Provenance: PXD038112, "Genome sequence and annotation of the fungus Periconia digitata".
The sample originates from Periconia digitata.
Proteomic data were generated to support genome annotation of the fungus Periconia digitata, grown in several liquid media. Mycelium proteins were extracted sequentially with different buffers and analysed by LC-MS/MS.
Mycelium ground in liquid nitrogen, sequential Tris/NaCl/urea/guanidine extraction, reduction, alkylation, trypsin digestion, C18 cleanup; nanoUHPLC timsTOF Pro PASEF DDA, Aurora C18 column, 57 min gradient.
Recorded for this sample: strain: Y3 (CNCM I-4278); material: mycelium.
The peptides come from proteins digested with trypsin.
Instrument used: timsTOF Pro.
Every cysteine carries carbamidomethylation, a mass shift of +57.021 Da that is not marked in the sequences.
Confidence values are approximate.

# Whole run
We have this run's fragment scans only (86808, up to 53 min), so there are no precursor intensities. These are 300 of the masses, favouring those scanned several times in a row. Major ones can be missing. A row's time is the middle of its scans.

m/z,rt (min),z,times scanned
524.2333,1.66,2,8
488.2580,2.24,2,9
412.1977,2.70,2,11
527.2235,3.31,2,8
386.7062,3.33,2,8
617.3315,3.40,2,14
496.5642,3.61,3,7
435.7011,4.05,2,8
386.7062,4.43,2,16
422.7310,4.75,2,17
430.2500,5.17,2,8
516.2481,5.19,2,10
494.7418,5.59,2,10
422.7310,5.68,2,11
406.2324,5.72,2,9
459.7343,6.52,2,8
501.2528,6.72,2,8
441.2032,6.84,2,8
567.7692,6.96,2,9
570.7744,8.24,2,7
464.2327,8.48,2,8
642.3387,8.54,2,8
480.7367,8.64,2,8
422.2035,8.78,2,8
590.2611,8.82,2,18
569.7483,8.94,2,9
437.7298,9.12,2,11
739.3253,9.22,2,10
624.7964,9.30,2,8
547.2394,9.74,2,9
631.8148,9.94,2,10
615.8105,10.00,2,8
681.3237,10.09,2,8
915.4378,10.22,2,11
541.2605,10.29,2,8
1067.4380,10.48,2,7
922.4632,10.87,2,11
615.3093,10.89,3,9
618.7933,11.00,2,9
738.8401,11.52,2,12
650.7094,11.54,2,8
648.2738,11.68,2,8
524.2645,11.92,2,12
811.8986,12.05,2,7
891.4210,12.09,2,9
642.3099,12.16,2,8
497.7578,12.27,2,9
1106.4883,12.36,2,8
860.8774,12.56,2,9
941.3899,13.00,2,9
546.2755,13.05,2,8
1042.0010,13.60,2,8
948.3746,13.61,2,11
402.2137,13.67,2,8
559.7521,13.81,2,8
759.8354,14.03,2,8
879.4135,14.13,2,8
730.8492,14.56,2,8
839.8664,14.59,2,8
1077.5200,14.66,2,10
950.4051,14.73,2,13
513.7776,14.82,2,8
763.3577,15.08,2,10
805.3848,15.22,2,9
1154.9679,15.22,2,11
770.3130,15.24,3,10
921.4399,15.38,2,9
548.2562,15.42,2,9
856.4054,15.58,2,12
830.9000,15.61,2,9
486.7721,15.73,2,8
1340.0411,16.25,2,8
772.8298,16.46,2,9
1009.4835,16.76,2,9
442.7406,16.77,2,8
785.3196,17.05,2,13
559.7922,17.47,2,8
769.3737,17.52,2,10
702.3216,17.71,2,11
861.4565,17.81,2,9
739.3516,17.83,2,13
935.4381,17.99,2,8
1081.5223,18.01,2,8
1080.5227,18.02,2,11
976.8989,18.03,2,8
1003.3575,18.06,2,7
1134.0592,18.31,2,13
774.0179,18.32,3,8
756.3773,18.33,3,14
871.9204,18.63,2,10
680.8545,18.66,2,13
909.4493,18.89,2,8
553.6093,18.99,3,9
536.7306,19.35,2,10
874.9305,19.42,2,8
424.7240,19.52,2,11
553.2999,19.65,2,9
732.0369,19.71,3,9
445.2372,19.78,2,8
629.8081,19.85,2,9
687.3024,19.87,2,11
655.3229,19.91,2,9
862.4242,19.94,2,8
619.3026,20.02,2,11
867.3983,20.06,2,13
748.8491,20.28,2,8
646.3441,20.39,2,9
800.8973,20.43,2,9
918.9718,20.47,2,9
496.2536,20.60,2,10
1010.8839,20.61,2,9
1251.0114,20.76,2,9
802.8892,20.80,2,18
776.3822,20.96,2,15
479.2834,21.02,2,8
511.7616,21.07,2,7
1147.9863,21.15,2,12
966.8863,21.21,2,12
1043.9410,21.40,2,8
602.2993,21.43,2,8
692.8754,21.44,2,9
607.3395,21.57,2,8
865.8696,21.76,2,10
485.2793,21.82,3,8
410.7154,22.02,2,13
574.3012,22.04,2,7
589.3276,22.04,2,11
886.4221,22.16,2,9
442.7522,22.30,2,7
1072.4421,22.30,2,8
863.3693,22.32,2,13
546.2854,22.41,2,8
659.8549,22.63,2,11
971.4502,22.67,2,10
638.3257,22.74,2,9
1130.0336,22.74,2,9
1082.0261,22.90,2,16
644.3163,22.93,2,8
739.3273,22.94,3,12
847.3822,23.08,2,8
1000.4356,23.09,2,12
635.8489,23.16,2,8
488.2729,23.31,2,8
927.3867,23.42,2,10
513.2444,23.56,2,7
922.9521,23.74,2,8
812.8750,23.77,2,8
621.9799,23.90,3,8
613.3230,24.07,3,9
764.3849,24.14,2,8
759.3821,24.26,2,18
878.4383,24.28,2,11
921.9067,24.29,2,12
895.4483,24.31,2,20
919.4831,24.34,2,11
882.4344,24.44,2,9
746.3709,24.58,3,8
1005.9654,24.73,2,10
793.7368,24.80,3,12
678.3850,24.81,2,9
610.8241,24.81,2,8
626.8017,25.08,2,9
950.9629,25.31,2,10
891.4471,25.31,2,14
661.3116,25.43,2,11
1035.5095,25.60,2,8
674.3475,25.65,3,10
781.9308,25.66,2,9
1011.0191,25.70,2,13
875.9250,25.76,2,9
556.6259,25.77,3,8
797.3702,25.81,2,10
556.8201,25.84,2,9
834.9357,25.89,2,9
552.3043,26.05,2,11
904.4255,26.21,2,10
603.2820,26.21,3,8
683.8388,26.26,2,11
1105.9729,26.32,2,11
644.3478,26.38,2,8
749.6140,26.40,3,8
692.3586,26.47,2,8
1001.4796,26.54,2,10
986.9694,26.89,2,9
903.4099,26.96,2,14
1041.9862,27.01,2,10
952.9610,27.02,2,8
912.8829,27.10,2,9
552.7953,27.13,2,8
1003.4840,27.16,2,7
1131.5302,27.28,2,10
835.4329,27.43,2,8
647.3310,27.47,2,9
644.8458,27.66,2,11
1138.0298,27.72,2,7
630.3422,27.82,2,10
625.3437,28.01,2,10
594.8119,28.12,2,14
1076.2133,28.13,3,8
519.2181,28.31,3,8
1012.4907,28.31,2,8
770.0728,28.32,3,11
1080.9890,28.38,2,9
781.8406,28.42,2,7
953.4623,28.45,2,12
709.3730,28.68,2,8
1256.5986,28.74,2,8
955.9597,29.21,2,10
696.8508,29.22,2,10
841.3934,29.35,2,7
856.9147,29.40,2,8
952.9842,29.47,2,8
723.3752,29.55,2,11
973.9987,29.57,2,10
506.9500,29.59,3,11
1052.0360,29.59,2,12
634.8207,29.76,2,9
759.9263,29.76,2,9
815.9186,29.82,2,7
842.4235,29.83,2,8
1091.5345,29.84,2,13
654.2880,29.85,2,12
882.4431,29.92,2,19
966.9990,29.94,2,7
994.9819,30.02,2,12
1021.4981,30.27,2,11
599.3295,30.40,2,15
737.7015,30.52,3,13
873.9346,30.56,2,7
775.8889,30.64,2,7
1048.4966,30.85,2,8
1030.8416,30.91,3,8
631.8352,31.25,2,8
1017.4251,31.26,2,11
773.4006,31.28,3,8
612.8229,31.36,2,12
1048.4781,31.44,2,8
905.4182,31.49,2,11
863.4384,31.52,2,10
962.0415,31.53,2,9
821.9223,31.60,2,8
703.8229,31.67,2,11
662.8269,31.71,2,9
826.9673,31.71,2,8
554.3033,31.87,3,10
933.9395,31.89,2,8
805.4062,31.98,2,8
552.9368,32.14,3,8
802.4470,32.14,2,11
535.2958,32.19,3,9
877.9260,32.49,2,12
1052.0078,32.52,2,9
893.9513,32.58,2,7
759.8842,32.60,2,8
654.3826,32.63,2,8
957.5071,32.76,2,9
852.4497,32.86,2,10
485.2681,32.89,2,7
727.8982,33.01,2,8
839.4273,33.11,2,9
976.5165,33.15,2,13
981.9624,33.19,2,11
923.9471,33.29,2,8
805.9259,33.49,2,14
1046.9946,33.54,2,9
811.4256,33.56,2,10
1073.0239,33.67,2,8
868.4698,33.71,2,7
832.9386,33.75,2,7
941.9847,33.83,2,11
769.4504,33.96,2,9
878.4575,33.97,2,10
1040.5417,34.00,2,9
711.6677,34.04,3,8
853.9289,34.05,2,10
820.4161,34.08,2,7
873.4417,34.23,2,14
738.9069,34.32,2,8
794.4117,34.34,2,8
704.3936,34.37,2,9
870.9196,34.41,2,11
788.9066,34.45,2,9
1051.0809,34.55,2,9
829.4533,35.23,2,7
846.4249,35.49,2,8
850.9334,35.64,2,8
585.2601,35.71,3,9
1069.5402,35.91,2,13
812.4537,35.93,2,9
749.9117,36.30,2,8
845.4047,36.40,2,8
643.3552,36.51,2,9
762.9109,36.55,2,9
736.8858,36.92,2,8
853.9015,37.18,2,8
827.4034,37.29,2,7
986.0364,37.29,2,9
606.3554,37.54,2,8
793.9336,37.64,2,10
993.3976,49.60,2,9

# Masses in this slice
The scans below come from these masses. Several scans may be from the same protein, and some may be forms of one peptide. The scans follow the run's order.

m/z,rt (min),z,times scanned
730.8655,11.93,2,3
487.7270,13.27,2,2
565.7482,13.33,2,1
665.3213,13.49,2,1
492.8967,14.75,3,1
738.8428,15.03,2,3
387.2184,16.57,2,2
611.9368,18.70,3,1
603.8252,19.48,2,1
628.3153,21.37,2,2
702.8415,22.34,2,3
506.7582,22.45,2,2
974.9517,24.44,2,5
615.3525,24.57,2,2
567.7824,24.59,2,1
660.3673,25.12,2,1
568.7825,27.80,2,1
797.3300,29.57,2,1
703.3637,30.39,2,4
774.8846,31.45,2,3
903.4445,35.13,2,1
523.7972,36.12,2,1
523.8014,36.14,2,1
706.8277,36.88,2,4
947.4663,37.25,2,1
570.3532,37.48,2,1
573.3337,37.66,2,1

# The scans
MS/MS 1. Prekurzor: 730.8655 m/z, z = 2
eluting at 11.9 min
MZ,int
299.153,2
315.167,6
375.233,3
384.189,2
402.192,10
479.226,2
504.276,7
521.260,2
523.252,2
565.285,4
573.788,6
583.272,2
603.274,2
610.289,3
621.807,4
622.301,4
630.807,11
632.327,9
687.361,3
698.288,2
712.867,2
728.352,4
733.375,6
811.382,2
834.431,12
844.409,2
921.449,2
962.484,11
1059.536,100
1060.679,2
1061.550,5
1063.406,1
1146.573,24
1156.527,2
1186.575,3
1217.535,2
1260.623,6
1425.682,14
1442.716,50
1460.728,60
Rank 1: SLNSPQTTQEVTR, probability 0.99
From: ABC transporter domain-containing protein (PDIGIT_LOCUS12746, A0A9W4UP63)
Fragment ions:
375.23: y3
504.28: y4
632.33: y5
733.38: y6
834.43: y7
962.48: y8
1059.54: y9
1146.57: y10
573.79: y10(2+)
1260.62: y11
630.81: y11(2+)
687.36: y12(2+)
315.17: b3
402.19: b4
728.35: b7
521.26: y9-H2O(2+)
565.29: y10-NH3(2+)
621.81: y11-H2O(2+)
622.30: y11-NH3(2+)
384.19: b4-H2O
610.29: b6-NH3
811.38: b8-H2O
1460.73: precursor

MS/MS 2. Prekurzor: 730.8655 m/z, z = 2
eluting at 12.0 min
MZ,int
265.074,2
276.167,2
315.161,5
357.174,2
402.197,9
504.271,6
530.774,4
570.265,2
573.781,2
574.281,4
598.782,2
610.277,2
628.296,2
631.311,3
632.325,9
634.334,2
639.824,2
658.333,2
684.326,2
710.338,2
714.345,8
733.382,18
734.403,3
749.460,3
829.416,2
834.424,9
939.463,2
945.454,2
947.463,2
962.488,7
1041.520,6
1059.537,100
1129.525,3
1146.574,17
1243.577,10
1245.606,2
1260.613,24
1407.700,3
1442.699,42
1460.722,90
The same precursor as scan 1 and at about the same time. Shared peaks include that scan's y5, y6, y7, y8, y9, y10, y10(2+) and y11.
Rank 1: SLNSPQTTQEVTR, probability 0.99
From: ABC transporter domain-containing protein (PDIGIT_LOCUS12746, A0A9W4UP63)
Fragment ions:
276.17: y2
504.27: y4
632.33: y5
733.38: y6
834.42: y7
962.49: y8
1059.54: y9
1146.57: y10
573.78: y10(2+)
1260.61: y11
315.16: b3
402.20: b4
829.42: b8
945.45: y8-NH3
1041.52: y9-H2O
1243.58: y11-NH3
610.28: b6-NH3
710.34: b7-H2O
939.46: b9-H2O
1460.72: precursor
357.17: int. QEV

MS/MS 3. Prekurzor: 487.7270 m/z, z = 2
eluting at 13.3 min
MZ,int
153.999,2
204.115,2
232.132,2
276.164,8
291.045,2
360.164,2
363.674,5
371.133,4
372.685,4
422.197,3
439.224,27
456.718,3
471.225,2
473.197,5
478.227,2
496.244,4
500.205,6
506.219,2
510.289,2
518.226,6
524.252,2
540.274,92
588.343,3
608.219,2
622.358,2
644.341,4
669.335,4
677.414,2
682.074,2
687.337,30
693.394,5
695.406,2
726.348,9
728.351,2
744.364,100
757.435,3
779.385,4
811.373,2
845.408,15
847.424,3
Rank 1: ETGFTYTR, probability 0.99
From: NAD-dependent epimerase/dehydratase domain-containing protein (PDIGIT_LOCUS2124, A0A9W4U4X2)
Fragment ions:
276.16: y2
439.22: y3
540.27: y4
687.34: y5
744.36: y6
372.69: y6(2+)
845.41: y7
422.20: y3-NH3
669.34: y5-H2O
726.35: y6-H2O
363.67: y6-H2O(2+)
518.23: b5-H2O

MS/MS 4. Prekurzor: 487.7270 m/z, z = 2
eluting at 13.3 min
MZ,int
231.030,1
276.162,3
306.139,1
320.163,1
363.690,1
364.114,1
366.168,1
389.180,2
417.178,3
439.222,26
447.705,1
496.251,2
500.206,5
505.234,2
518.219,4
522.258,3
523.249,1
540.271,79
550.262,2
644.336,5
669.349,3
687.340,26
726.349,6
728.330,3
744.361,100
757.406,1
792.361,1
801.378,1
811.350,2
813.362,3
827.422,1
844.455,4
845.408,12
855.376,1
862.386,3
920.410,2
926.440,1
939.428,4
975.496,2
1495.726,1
Same precursor as scan 3 and at about the same time. Shared peaks include that scan's y2, y3, y4, y5, y6 and y7.
Rank 1: ETGFTYTR, probability 0.99
From: NAD-dependent epimerase/dehydratase domain-containing protein (PDIGIT_LOCUS2124, A0A9W4U4X2)
Fragment ions:
276.16: y2
439.22: y3
540.27: y4
687.34: y5
744.36: y6
845.41: y7
522.26: y4-H2O
523.25: y4-NH3
726.35: y6-H2O
417.18: b4-H2O
518.22: b5-H2O
306.14: int. TGF

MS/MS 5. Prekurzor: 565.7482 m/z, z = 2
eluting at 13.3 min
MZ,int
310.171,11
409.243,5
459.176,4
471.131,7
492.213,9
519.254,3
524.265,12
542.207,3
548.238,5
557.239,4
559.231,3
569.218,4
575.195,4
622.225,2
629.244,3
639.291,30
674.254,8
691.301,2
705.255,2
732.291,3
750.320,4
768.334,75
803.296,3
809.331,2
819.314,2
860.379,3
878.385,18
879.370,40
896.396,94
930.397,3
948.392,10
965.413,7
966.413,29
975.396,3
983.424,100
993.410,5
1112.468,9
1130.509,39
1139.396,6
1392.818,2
Rank 1: FSQEDDVYK, probability 0.99
From: NAD-dependent epimerase/dehydratase domain-containing protein (PDIGIT_LOCUS2124, A0A9W4U4X2)
Fragment ions:
310.17: y2
409.24: y3
524.27: y4
639.29: y5
768.33: y6
896.40: y7
983.42: y8
492.21: b4
750.32: y6-H2O
878.39: y7-H2O
879.37: y7-NH3
965.41: y8-H2O
966.41: y8-NH3
557.24: precursor-NH3(2+)

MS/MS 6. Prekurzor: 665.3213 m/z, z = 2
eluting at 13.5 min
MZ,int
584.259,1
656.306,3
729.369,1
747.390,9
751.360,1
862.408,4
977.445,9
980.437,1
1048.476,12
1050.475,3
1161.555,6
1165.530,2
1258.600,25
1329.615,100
Rank 1: APLADDPATTTEK, probability 0.99
From: NAD-dependent epimerase/dehydratase domain-containing protein (PDIGIT_LOCUS2124, A0A9W4U4X2)
Fragment ions:
747.39: y7
862.41: y8
977.45: y9
1048.48: y10
1161.56: y11
1258.60: y12
751.36: b8
729.37: y7-H2O
1165.53: b12-H2O

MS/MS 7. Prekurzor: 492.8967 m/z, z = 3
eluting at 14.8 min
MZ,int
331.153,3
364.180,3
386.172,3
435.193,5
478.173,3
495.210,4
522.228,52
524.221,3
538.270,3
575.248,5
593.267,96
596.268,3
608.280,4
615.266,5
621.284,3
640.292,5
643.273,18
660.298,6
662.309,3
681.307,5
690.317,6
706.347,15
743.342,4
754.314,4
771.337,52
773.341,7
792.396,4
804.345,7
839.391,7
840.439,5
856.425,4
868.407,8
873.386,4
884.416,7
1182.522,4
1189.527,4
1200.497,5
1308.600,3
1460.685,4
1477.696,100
Rank 1: YIHDNQLASEMR, probability 0.90
From: NAD-dependent epimerase/dehydratase domain-containing protein (PDIGIT_LOCUS2124, A0A9W4U4X2)
Fragment ions:
435.19: y3
522.23: y4
593.27: y5
706.35: y6
643.27: b5
771.34: b6
386.17: b6(2+)
884.42: b7
575.25: y5-H2O
1182.52: y10-H2O
754.31: b6-NH3
743.34: a6
856.43: a7

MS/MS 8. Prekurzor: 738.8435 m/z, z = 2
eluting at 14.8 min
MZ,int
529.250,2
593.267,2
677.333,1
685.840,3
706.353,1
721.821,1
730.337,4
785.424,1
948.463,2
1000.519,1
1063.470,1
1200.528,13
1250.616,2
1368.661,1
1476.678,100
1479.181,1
Rank 1: YIHDNQLASEMR, probability 0.90
From: NAD-dependent epimerase/dehydratase domain-containing protein (PDIGIT_LOCUS2124, A0A9W4U4X2)
Fragment ions:
593.27: y5
706.35: y6
948.46: y8
1063.47: y9
1200.53: y10
529.25: b4
730.34: precursor-NH3(2+)
1476.68: precursor

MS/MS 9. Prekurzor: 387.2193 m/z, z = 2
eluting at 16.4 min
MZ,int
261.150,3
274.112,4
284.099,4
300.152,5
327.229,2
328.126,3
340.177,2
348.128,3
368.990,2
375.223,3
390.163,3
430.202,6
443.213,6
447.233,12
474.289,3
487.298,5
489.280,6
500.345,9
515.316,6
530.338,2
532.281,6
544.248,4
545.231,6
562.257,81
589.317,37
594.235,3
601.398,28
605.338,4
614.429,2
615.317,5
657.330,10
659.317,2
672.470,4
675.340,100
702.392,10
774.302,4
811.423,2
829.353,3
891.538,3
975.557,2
Rank 1: ALDVIDK, probability 0.75
From: ABC transporter domain-containing protein (PDIGIT_LOCUS12746, A0A9W4UP63), if the peptide is right
Fragment ions:
375.22: y3
474.29: y4
589.32: y5
702.39: y6
300.15: b3

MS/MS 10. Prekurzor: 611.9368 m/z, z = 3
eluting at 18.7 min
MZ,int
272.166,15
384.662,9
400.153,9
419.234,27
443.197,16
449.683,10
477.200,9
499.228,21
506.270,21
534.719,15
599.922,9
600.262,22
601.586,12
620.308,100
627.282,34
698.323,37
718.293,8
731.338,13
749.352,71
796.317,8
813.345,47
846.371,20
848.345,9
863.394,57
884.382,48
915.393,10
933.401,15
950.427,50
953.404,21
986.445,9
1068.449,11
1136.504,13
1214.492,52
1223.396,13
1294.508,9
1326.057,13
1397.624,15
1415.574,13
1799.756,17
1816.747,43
Rank 1: DHFVQADASNENSFPR, probability 0.99
From: NAD-dependent epimerase/dehydratase domain-containing protein (PDIGIT_LOCUS2124, A0A9W4U4X2)
Fragment ions:
272.17: y2
419.23: y3
506.27: y4
620.31: y5
749.35: y6
863.39: y7
950.43: y8
1136.50: y10
400.15: b3
499.23: b4
627.28: b5
698.32: b6
813.35: b7
884.38: b8
1214.49: b11
1415.57: b13
731.34: y6-H2O
846.37: y7-NH3
933.40: y8-NH3
796.32: b7-NH3
953.40: b9-H2O
477.20: b9-H2O(2+)
1068.45: b10-NH3
534.72: b10-NH3(2+)

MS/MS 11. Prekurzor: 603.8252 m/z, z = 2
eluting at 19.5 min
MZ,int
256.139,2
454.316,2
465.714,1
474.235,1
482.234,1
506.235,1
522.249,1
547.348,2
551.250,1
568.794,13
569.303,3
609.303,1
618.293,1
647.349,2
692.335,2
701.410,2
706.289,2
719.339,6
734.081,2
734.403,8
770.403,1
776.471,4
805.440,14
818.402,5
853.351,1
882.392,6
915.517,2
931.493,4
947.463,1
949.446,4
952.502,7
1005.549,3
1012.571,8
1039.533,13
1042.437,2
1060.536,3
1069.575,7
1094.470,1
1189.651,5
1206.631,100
Rank 1: HGPDVVNVLEK, probability 0.90
From: ABC transporter domain-containing protein (PDIGIT_LOCUS12746, A0A9W4UP63)
Fragment ions:
701.41: y6
915.52: y8
1012.57: y9
1069.58: y10
506.24: b5
719.34: b7
818.40: b8
931.49: b9
1060.54: b10
522.25: b10-NH3(2+)
1206.63: precursor

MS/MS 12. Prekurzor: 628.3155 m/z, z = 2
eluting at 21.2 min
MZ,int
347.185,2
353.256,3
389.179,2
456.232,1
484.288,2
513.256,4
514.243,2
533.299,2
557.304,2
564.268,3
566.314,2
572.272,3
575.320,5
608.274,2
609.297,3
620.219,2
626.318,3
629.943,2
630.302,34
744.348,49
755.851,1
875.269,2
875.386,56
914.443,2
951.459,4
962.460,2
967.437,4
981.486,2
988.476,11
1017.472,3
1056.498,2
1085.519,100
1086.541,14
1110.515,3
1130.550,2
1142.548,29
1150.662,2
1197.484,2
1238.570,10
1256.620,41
Rank 1: LGPIMNPGEAEK, probability 0.99
From: ABC transporter domain-containing protein (PDIGIT_LOCUS12746, A0A9W4UP63)
Fragment ions:
347.19: y3
630.30: y6
744.35: y7
875.39: y8
988.48: y9
1085.52: y10
1142.55: y11
626.32: b6
609.30: b6-NH3
962.46: b10-H2O

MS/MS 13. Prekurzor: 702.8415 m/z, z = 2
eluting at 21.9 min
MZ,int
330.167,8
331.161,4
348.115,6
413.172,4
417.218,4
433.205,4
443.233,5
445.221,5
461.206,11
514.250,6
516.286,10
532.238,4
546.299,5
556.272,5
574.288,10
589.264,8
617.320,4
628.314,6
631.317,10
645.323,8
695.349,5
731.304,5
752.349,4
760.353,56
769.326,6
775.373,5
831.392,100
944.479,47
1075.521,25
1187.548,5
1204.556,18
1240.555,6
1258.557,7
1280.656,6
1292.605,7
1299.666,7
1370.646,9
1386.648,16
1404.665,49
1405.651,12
Rank 1: ISEMLAEDVNQR, probability 0.99
From: ABC transporter domain-containing protein (PDIGIT_LOCUS12746, A0A9W4UP63)
Fragment ions:
417.22: y3
516.29: y4
631.32: y5
760.35: y6
831.39: y7
944.48: y8
1075.52: y9
1204.56: y10
330.17: b3
461.21: b4
574.29: b5
645.32: b6
1187.55: y10-NH3
556.27: b5-H2O
1404.67: precursor

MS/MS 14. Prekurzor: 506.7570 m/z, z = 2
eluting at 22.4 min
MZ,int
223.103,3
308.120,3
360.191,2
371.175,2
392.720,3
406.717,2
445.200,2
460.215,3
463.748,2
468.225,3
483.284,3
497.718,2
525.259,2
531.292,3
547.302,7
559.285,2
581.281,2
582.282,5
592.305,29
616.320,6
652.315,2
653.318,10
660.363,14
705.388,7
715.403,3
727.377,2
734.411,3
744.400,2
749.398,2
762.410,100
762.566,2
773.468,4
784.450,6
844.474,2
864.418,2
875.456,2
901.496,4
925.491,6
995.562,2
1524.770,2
Rank 1: SYGLSMAVGK, probability 0.90
From: NAD-dependent epimerase/dehydratase domain-containing protein (PDIGIT_LOCUS2124, A0A9W4U4X2)
Fragment ions:
592.31: y6
705.39: y7
762.41: y8
308.12: b3
744.40: y8-H2O
223.10: a2

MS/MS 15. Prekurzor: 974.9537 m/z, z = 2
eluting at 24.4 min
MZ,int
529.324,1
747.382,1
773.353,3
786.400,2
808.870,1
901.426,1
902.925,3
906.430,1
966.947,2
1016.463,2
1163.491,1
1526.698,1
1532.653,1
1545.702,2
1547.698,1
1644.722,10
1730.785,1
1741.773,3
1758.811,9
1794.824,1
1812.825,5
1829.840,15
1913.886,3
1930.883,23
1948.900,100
Rank 1: FGKPVQEDDGETEIVNAT, probability 0.90
From: ABC transporter domain-containing protein (PDIGIT_LOCUS12746, A0A9W4UP63)
Fragment ions:
747.38: y7
1163.49: y11
786.40: b7
901.43: b8
1016.46: b9
1545.70: b14
773.35: b14(2+)
1758.81: b16
1829.84: b17
1741.77: b16-NH3
1812.83: b17-NH3
906.43: b17-H2O(2+)
1948.90: precursor

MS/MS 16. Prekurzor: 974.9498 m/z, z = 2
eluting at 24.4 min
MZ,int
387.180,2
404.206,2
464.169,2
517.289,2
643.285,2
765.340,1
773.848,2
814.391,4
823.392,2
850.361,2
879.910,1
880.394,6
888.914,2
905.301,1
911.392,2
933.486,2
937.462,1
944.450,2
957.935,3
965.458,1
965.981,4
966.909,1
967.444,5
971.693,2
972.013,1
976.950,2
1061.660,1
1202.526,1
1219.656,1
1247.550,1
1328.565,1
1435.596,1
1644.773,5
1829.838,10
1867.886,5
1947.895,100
Rank 1: FGKPVQEDDGETEIVNAT, probability 0.90
From: ABC transporter domain-containing protein (PDIGIT_LOCUS12746, A0A9W4UP63)
Fragment ions:
404.21: y4
517.29: y5
1202.53: b11
1644.77: b15
879.91: b16(2+)
1829.84: b17
387.18: y4-NH3
643.29: b12-H2O(2+)
814.39: b15-NH3(2+)

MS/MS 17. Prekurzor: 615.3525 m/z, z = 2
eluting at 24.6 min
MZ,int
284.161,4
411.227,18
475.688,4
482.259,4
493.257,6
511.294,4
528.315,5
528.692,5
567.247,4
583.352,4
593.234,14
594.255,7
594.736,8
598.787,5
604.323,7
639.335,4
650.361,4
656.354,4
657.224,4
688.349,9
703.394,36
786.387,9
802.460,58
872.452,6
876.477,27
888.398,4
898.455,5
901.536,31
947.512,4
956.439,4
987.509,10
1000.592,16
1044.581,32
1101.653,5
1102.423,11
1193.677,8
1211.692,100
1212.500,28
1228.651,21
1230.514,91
Rank 1: QTVVVVENLTK, probability 0.99
From: ABC transporter domain-containing protein (PDIGIT_LOCUS12746, A0A9W4UP63)
Fragment ions:
604.32: y5
703.39: y6
802.46: y7
901.54: y8
1000.59: y9
1101.65: y10
411.23: b4-NH3

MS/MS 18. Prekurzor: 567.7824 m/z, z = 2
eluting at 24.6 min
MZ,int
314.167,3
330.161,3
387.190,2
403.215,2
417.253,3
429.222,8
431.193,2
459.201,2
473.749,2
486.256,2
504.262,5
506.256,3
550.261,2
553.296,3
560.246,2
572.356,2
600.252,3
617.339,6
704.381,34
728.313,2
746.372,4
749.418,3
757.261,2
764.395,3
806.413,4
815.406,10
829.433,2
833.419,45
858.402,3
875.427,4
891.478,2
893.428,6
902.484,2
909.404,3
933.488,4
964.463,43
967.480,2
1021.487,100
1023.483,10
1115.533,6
Rank 1: IGMESLEVEK, probability 0.99
From: ABC transporter domain-containing protein (PDIGIT_LOCUS12746, A0A9W4UP63)
Fragment ions:
504.26: y4
617.34: y5
704.38: y6
833.42: y7
964.46: y8
1021.49: y9
431.19: b4
486.26: y4-H2O
815.41: y7-H2O
330.16: int. ESL

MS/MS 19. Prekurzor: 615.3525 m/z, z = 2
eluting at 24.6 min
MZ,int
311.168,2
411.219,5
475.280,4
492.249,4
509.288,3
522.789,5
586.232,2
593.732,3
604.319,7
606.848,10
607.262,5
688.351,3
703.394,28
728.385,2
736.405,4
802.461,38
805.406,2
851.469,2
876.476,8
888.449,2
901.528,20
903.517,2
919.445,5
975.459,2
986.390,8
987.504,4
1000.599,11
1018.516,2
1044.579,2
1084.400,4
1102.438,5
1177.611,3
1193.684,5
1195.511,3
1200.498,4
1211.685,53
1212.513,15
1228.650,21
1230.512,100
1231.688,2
Same precursor as scan 17 and at about the same time. Shared peaks include that scan's y5, y6, y7, y8 and y9.
Rank 1: QTVVVVENLTK, probability 0.99
From: ABC transporter domain-containing protein (PDIGIT_LOCUS12746, A0A9W4UP63)
Fragment ions:
475.28: y4
604.32: y5
703.39: y6
802.46: y7
901.53: y8
1000.60: y9
311.17: b3-H2O
411.22: b4-NH3
606.85: precursor-NH3(2+)

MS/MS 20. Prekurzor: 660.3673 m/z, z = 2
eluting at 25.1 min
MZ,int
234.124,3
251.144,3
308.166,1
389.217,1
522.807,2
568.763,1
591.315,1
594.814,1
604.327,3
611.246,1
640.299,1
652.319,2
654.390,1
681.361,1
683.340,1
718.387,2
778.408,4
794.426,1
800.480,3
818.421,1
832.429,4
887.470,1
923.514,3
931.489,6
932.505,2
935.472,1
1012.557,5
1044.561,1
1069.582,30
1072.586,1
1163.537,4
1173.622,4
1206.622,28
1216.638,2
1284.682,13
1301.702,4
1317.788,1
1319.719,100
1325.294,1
Against scan 11, this peptide measures about 113.08 Da heavier. Shared peaks include scan 11's y9 and y10. Shifted by that mass: that scan's b7 to 832.43 (b8 here), b8 to 931.49 (b9 here), b9 to 1044.56 (b10 here), b10 to 1173.62 (b11 here).
Rank 1: LHGPDVVNVLEK, probability 0.99
From: ABC transporter domain-containing protein (PDIGIT_LOCUS12746, A0A9W4UP63)
Fragment ions:
800.48: y7
1012.56: y9
1069.58: y10
1206.62: y11
251.14: b2
308.17: b3
718.39: b7
832.43: b8
931.49: b9
1044.56: b10
1173.62: b11
594.81: y11-H2O(2+)
1319.72: precursor

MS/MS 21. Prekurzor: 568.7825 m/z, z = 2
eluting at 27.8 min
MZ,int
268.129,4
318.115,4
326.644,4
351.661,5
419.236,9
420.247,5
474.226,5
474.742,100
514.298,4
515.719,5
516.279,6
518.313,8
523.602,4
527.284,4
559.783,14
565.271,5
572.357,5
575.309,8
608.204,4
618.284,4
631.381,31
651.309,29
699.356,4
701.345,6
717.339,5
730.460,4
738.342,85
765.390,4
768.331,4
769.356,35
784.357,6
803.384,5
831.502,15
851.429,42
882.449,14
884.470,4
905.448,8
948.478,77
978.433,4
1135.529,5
Rank 1: STPLSPFMEK, probability 0.90
From: NAD-dependent epimerase/dehydratase domain-containing protein (PDIGIT_LOCUS2124, A0A9W4U4X2)
Fragment ions:
651.31: y5
738.34: y6
851.43: y7
948.48: y8
474.74: y8(2+)
268.13: b3-H2O

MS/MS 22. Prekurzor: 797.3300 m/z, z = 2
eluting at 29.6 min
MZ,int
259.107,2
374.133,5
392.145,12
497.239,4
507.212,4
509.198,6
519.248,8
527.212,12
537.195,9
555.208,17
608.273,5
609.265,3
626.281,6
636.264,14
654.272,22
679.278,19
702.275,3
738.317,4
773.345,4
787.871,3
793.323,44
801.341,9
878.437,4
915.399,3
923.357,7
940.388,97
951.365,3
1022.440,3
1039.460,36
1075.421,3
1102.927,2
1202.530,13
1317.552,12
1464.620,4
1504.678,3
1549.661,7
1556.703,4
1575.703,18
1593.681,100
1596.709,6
Rank 1: EFDYVFNCGGETR, probability 0.99
From: NAD-dependent epimerase/dehydratase domain-containing protein (PDIGIT_LOCUS2124, A0A9W4U4X2)
Fragment ions:
519.25: y5
679.28: y6
793.32: y7
940.39: y8
1039.46: y9
1202.53: y10
1317.55: y11
1464.62: y12
392.15: b3
555.21: b4
654.27: b5
801.34: b6
915.40: b7
1075.42: b8
923.36: y8-NH3
1022.44: y9-NH3
259.11: b2-H2O
374.13: b3-H2O
537.20: b4-H2O
636.26: b5-H2O
527.21: a4
626.28: a5
773.35: a6

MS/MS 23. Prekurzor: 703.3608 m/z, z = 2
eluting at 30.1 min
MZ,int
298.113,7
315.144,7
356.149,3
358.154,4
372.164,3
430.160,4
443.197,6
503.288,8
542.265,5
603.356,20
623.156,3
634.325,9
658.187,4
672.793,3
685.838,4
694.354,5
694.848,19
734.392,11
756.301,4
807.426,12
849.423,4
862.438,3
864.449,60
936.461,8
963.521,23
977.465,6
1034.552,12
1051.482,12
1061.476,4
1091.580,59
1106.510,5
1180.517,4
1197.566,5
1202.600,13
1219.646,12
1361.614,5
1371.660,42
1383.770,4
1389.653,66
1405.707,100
Rank 1: WQGAVGGYELIGR, probability 0.99
From: ABC transporter domain-containing protein (PDIGIT_LOCUS12746, A0A9W4UP63)
Fragment ions:
807.43: y7
864.45: y8
963.52: y9
1034.55: y10
1091.58: y11
1219.65: y12
315.14: b2
372.16: b3
443.20: b4
542.27: b5
1061.48: b10
1202.60: y12-NH3
298.11: b2-NH3
694.35: precursor-H2O(2+)
694.85: precursor-NH3(2+)
1405.71: precursor
Looks chimeric with: DANEDDLMGSLAR, 2+, precursor 703.81. Ions: y5 503.29, y6 634.33, y8 862.44, y9 977.47, y10 1106.51

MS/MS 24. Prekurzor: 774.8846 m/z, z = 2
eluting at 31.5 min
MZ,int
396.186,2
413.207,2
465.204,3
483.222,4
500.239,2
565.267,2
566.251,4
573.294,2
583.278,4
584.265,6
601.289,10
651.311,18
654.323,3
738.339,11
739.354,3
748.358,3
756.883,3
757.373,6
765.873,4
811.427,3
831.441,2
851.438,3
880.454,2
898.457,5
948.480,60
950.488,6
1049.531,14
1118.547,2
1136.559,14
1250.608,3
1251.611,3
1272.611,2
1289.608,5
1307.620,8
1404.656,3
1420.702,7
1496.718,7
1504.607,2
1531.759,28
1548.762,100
Against scan 21, this peptide measures about 412.20 Da heavier. Recurring here: that scan's y5, y6, y7 and y8.
Rank 1: AGIGNSTPLSPFMEK, probability 0.99
From: NAD-dependent epimerase/dehydratase domain-containing protein (PDIGIT_LOCUS2124, A0A9W4U4X2)
Fragment ions:
651.31: y5
738.34: y6
851.44: y7
948.48: y8
1049.53: y9
1136.56: y10
1250.61: y11
1307.62: y12
654.32: y12(2+)
1420.70: y13
739.35: y14(2+)
413.21: b5
500.24: b6
601.29: b7
811.43: b9
898.46: b10
1118.55: y10-H2O
1289.61: y12-H2O
396.19: b5-NH3
483.22: b6-NH3
583.28: b7-H2O
584.27: b7-NH3
880.45: b10-H2O
573.29: a7
765.87: precursor-H2O(2+)
1548.76: precursor
1251.61: y11 isotope

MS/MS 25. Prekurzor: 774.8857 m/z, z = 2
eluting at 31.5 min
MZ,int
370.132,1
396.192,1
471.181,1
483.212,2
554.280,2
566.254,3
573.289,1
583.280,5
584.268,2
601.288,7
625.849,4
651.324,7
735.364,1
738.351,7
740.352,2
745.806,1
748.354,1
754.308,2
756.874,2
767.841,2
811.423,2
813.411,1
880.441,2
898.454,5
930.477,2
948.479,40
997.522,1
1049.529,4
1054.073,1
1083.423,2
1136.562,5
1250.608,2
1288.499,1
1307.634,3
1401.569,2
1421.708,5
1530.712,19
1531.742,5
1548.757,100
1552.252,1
Same precursor as scan 24 and at about the same time. Shared peaks include that scan's b10, y5, y6, y8, y9, y10, y11 and y12.
Rank 1: AGIGNSTPLSPFMEK, probability 0.99
From: NAD-dependent epimerase/dehydratase domain-containing protein (PDIGIT_LOCUS2124, A0A9W4U4X2)
Fragment ions:
651.32: y5
738.35: y6
948.48: y8
1049.53: y9
1136.56: y10
1250.61: y11
1307.63: y12
601.29: b7
811.42: b9
898.45: b10
930.48: y8-H2O
396.19: b5-NH3
483.21: b6-NH3
583.28: b7-H2O
584.27: b7-NH3
880.44: b10-H2O
1548.76: precursor

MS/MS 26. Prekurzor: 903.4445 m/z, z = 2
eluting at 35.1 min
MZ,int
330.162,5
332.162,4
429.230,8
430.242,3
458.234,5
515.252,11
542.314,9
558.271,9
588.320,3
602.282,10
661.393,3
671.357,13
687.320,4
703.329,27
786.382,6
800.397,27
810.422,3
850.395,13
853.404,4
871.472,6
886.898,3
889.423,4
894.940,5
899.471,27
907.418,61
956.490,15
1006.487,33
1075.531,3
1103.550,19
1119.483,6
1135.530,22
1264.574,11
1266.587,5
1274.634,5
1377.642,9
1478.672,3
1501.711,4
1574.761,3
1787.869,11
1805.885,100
Rank 1: ITDVLEEVGFTSGPEGR, probability 0.99
From: ABC transporter domain-containing protein (PDIGIT_LOCUS12746, A0A9W4UP63)
Fragment ions:
458.23: y4
515.25: y5
602.28: y6
703.33: y7
850.40: y8
907.42: y9
1006.49: y10
1135.53: y11
1264.57: y12
1377.64: y13
330.16: b3
429.23: b4
542.31: b5
671.36: b6
800.40: b7
899.47: b8
956.49: b9
1103.55: b10
1574.76: b15
889.42: y9-H2O
871.47: a8
894.94: precursor-NH3(2+)
1805.89: precursor

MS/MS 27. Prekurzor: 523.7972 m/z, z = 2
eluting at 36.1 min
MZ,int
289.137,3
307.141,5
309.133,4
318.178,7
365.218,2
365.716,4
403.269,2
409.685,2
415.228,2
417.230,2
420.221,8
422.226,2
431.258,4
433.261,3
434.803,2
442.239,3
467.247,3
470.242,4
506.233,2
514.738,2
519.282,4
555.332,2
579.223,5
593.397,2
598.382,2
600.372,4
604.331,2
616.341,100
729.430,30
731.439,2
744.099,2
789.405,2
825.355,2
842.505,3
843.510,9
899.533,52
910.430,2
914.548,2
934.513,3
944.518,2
Rank 1: FGLLPVLCK, probability 0.99
From: ABC transporter domain-containing protein (PDIGIT_LOCUS12746, A0A9W4UP63)
Fragment ions:
307.14: y2
420.22: y3
519.28: y4
616.34: y5
729.43: y6
365.22: y6(2+)
842.51: y7
899.53: y8
318.18: b3
431.26: b4
403.27: a4
470.24: int. PVLC

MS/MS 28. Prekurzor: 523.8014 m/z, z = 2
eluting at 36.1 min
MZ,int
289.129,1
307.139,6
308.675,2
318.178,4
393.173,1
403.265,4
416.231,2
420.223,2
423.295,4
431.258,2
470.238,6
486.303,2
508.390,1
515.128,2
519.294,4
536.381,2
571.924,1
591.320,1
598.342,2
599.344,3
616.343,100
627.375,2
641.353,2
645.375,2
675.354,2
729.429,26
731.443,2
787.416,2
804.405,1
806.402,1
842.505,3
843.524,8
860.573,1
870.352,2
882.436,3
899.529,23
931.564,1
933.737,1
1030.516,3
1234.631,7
The same precursor as scan 27 and at about the same time. Recurring here: scan 27's b4, y2, y3, y4, y5, y6, y7 and y8.
Rank 1: FGLLPVLCK, probability 0.99
From: ABC transporter domain-containing protein (PDIGIT_LOCUS12746, A0A9W4UP63)
Fragment ions:
307.14: y2
420.22: y3
519.29: y4
616.34: y5
308.68: y5(2+)
729.43: y6
842.51: y7
899.53: y8
318.18: b3
431.26: b4
627.38: b6
289.13: y2-H2O
403.27: a4
423.30: int. LLPV
470.24: int. PVLC

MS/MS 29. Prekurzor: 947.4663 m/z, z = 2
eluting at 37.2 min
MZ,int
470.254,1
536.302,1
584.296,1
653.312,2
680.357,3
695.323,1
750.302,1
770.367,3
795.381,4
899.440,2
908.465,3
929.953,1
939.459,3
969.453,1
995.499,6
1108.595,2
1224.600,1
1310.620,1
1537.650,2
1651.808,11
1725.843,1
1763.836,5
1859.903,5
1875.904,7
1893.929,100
Rank 1: ELLNNSDLSLDGSLFEK, probability 0.99
From: NAD-dependent epimerase/dehydratase domain-containing protein (PDIGIT_LOCUS2124, A0A9W4U4X2)
Fragment ions:
536.30: y4
680.36: y6
795.38: y7
908.47: y8
995.50: y9
1108.60: y10
1310.62: y12
1651.81: y15
470.25: b4
584.30: b5
899.44: b8
653.31: b6-H2O
969.45: b9-NH3
1893.93: precursor

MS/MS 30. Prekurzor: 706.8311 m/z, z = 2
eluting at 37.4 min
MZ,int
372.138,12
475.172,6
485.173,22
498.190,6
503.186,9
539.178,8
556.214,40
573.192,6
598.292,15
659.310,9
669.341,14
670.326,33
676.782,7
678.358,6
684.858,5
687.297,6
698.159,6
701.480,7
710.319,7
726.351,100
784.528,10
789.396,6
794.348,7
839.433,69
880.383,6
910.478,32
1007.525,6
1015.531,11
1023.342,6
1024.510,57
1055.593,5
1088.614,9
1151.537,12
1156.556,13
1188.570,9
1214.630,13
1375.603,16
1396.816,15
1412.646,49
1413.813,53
Rank 1: EGAMNALGAFFER, probability 0.99
From: ABC transporter domain-containing protein (PDIGIT_LOCUS12746, A0A9W4UP63)
Fragment ions:
598.29: y4
726.35: y6
839.43: y7
910.48: y8
1024.51: y9
503.19: b5
485.17: b5-H2O
556.21: b6-H2O
1412.65: precursor

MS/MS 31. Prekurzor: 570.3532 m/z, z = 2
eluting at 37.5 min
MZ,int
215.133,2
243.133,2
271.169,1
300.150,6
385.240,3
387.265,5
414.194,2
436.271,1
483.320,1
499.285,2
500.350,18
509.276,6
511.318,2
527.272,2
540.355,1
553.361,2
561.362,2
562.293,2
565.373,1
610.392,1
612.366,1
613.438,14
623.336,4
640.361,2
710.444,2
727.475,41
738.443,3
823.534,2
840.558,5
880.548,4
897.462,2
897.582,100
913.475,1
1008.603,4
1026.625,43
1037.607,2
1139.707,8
Rank 1: IEGLNLLVLR, probability 0.99
From: NAD-dependent epimerase/dehydratase domain-containing protein (PDIGIT_LOCUS2124, A0A9W4U4X2)
Fragment ions:
387.27: y3
500.35: y4
613.44: y5
727.48: y6
840.56: y7
897.58: y8
1026.63: y9
243.13: b2
300.15: b3
527.27: b5
640.36: b6
271.17: y2-NH3
483.32: y4-NH3
710.44: y6-NH3
823.53: y7-NH3
880.55: y8-NH3
1008.60: y9-H2O
509.28: b5-H2O
623.34: b6-NH3
215.13: a2
499.29: a5
612.37: a6
561.36: precursor-H2O(2+)
1139.71: precursor
414.19: int. EGLN

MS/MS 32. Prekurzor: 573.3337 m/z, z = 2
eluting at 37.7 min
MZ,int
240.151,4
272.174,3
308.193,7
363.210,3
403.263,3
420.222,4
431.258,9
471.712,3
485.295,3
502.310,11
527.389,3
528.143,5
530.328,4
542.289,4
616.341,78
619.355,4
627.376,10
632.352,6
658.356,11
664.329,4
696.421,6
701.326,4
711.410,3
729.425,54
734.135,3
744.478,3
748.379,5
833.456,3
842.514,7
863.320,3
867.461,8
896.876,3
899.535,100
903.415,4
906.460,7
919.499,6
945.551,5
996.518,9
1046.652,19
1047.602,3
Relative to scan 28, the neutral mass is about 99.06 Da heavier. Recurring here: that scan's y3, y5, y6, y7 and y8. Shifted by that mass: that scan's b4 to 530.33 (b5 here).
Rank 1: VFGLLPVLCK, probability 0.99
From: ABC transporter domain-containing protein (PDIGIT_LOCUS12746, A0A9W4UP63)
Fragment ions:
420.22: y3
616.34: y5
729.43: y6
842.51: y7
899.54: y8
530.33: b5
627.38: b6
431.26: int. FGLL

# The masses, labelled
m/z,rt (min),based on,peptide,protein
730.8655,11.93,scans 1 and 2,SLNSPQTTQEVTR,ABC transporter domain-containing protein (A0A9W4UP63)
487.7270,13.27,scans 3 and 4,ETGFTYTR,NAD-dependent epimerase/dehydratase domain-containing protein (A0A9W4U4X2)
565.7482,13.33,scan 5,FSQEDDVYK,NAD-dependent epimerase/dehydratase domain-containing protein (A0A9W4U4X2)
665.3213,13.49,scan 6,APLADDPATTTEK,NAD-dependent epimerase/dehydratase domain-containing protein (A0A9W4U4X2)
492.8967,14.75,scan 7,YIHDNQLASEMR,NAD-dependent epimerase/dehydratase domain-containing protein (A0A9W4U4X2)
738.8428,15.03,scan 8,YIHDNQLASEMR,NAD-dependent epimerase/dehydratase domain-containing protein (A0A9W4U4X2)
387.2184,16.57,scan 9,ALDVIDK (uncertain),"ABC transporter domain-containing protein (A0A9W4UP63), if the peptide is right"
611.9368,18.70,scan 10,DHFVQADASNENSFPR,NAD-dependent epimerase/dehydratase domain-containing protein (A0A9W4U4X2)
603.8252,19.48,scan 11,HGPDVVNVLEK,ABC transporter domain-containing protein (A0A9W4UP63)
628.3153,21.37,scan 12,LGPIMNPGEAEK,ABC transporter domain-containing protein (A0A9W4UP63)
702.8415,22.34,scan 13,ISEMLAEDVNQR,ABC transporter domain-containing protein (A0A9W4UP63)
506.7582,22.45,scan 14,SYGLSMAVGK,NAD-dependent epimerase/dehydratase domain-containing protein (A0A9W4U4X2)
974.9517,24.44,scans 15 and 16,FGKPVQEDDGETEIVNAT,ABC transporter domain-containing protein (A0A9W4UP63)
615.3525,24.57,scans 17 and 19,QTVVVVENLTK,ABC transporter domain-containing protein (A0A9W4UP63)
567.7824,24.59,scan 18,IGMESLEVEK,ABC transporter domain-containing protein (A0A9W4UP63)
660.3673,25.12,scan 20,LHGPDVVNVLEK,ABC transporter domain-containing protein (A0A9W4UP63)
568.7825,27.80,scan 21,STPLSPFMEK,NAD-dependent epimerase/dehydratase domain-containing protein (A0A9W4U4X2)
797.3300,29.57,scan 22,EFDYVFNCGGETR,NAD-dependent epimerase/dehydratase domain-containing protein (A0A9W4U4X2)
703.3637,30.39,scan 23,WQGAVGGYELIGR,ABC transporter domain-containing protein (A0A9W4UP63)
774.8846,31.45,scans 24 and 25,AGIGNSTPLSPFMEK,NAD-dependent epimerase/dehydratase domain-containing protein (A0A9W4U4X2)
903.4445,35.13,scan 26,ITDVLEEVGFTSGPEGR,ABC transporter domain-containing protein (A0A9W4UP63)
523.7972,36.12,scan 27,FGLLPVLCK,ABC transporter domain-containing protein (A0A9W4UP63)
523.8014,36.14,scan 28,FGLLPVLCK,ABC transporter domain-containing protein (A0A9W4UP63)
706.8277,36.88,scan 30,EGAMNALGAFFER,ABC transporter domain-containing protein (A0A9W4UP63)
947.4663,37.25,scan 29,ELLNNSDLSLDGSLFEK,NAD-dependent epimerase/dehydratase domain-containing protein (A0A9W4U4X2)
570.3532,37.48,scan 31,IEGLNLLVLR,NAD-dependent epimerase/dehydratase domain-containing protein (A0A9W4U4X2)
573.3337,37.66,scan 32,VFGLLPVLCK,ABC transporter domain-containing protein (A0A9W4UP63)

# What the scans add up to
- Scans 1, 2, 11, 12, 13, 15, 16, 17, 18, 19, 20, 23, 26, 27, 28, 30 and 32: 13 peptides of ABC transporter domain-containing protein (PDIGIT_LOCUS12746, A0A9W4UP63). These scans cover residues 87-99, 154-163, 172-184, 191-200, 301-324, 385-396, 421-432, 445-456, 473-490 and 580-596 of its 1119 residues. Scan 9 may belong here too.
- Scans 3, 4, 5, 6, 7, 8, 10, 14, 21, 22, 24, 25, 29 and 31: 11 peptides of NAD-dependent epimerase/dehydratase domain-containing protein (PDIGIT_LOCUS2124, A0A9W4U4X2). These scans cover residues 8-20, 39-50, 73-88, 97-118, 121-130, 182-191 and 326-365 of its 387 residues.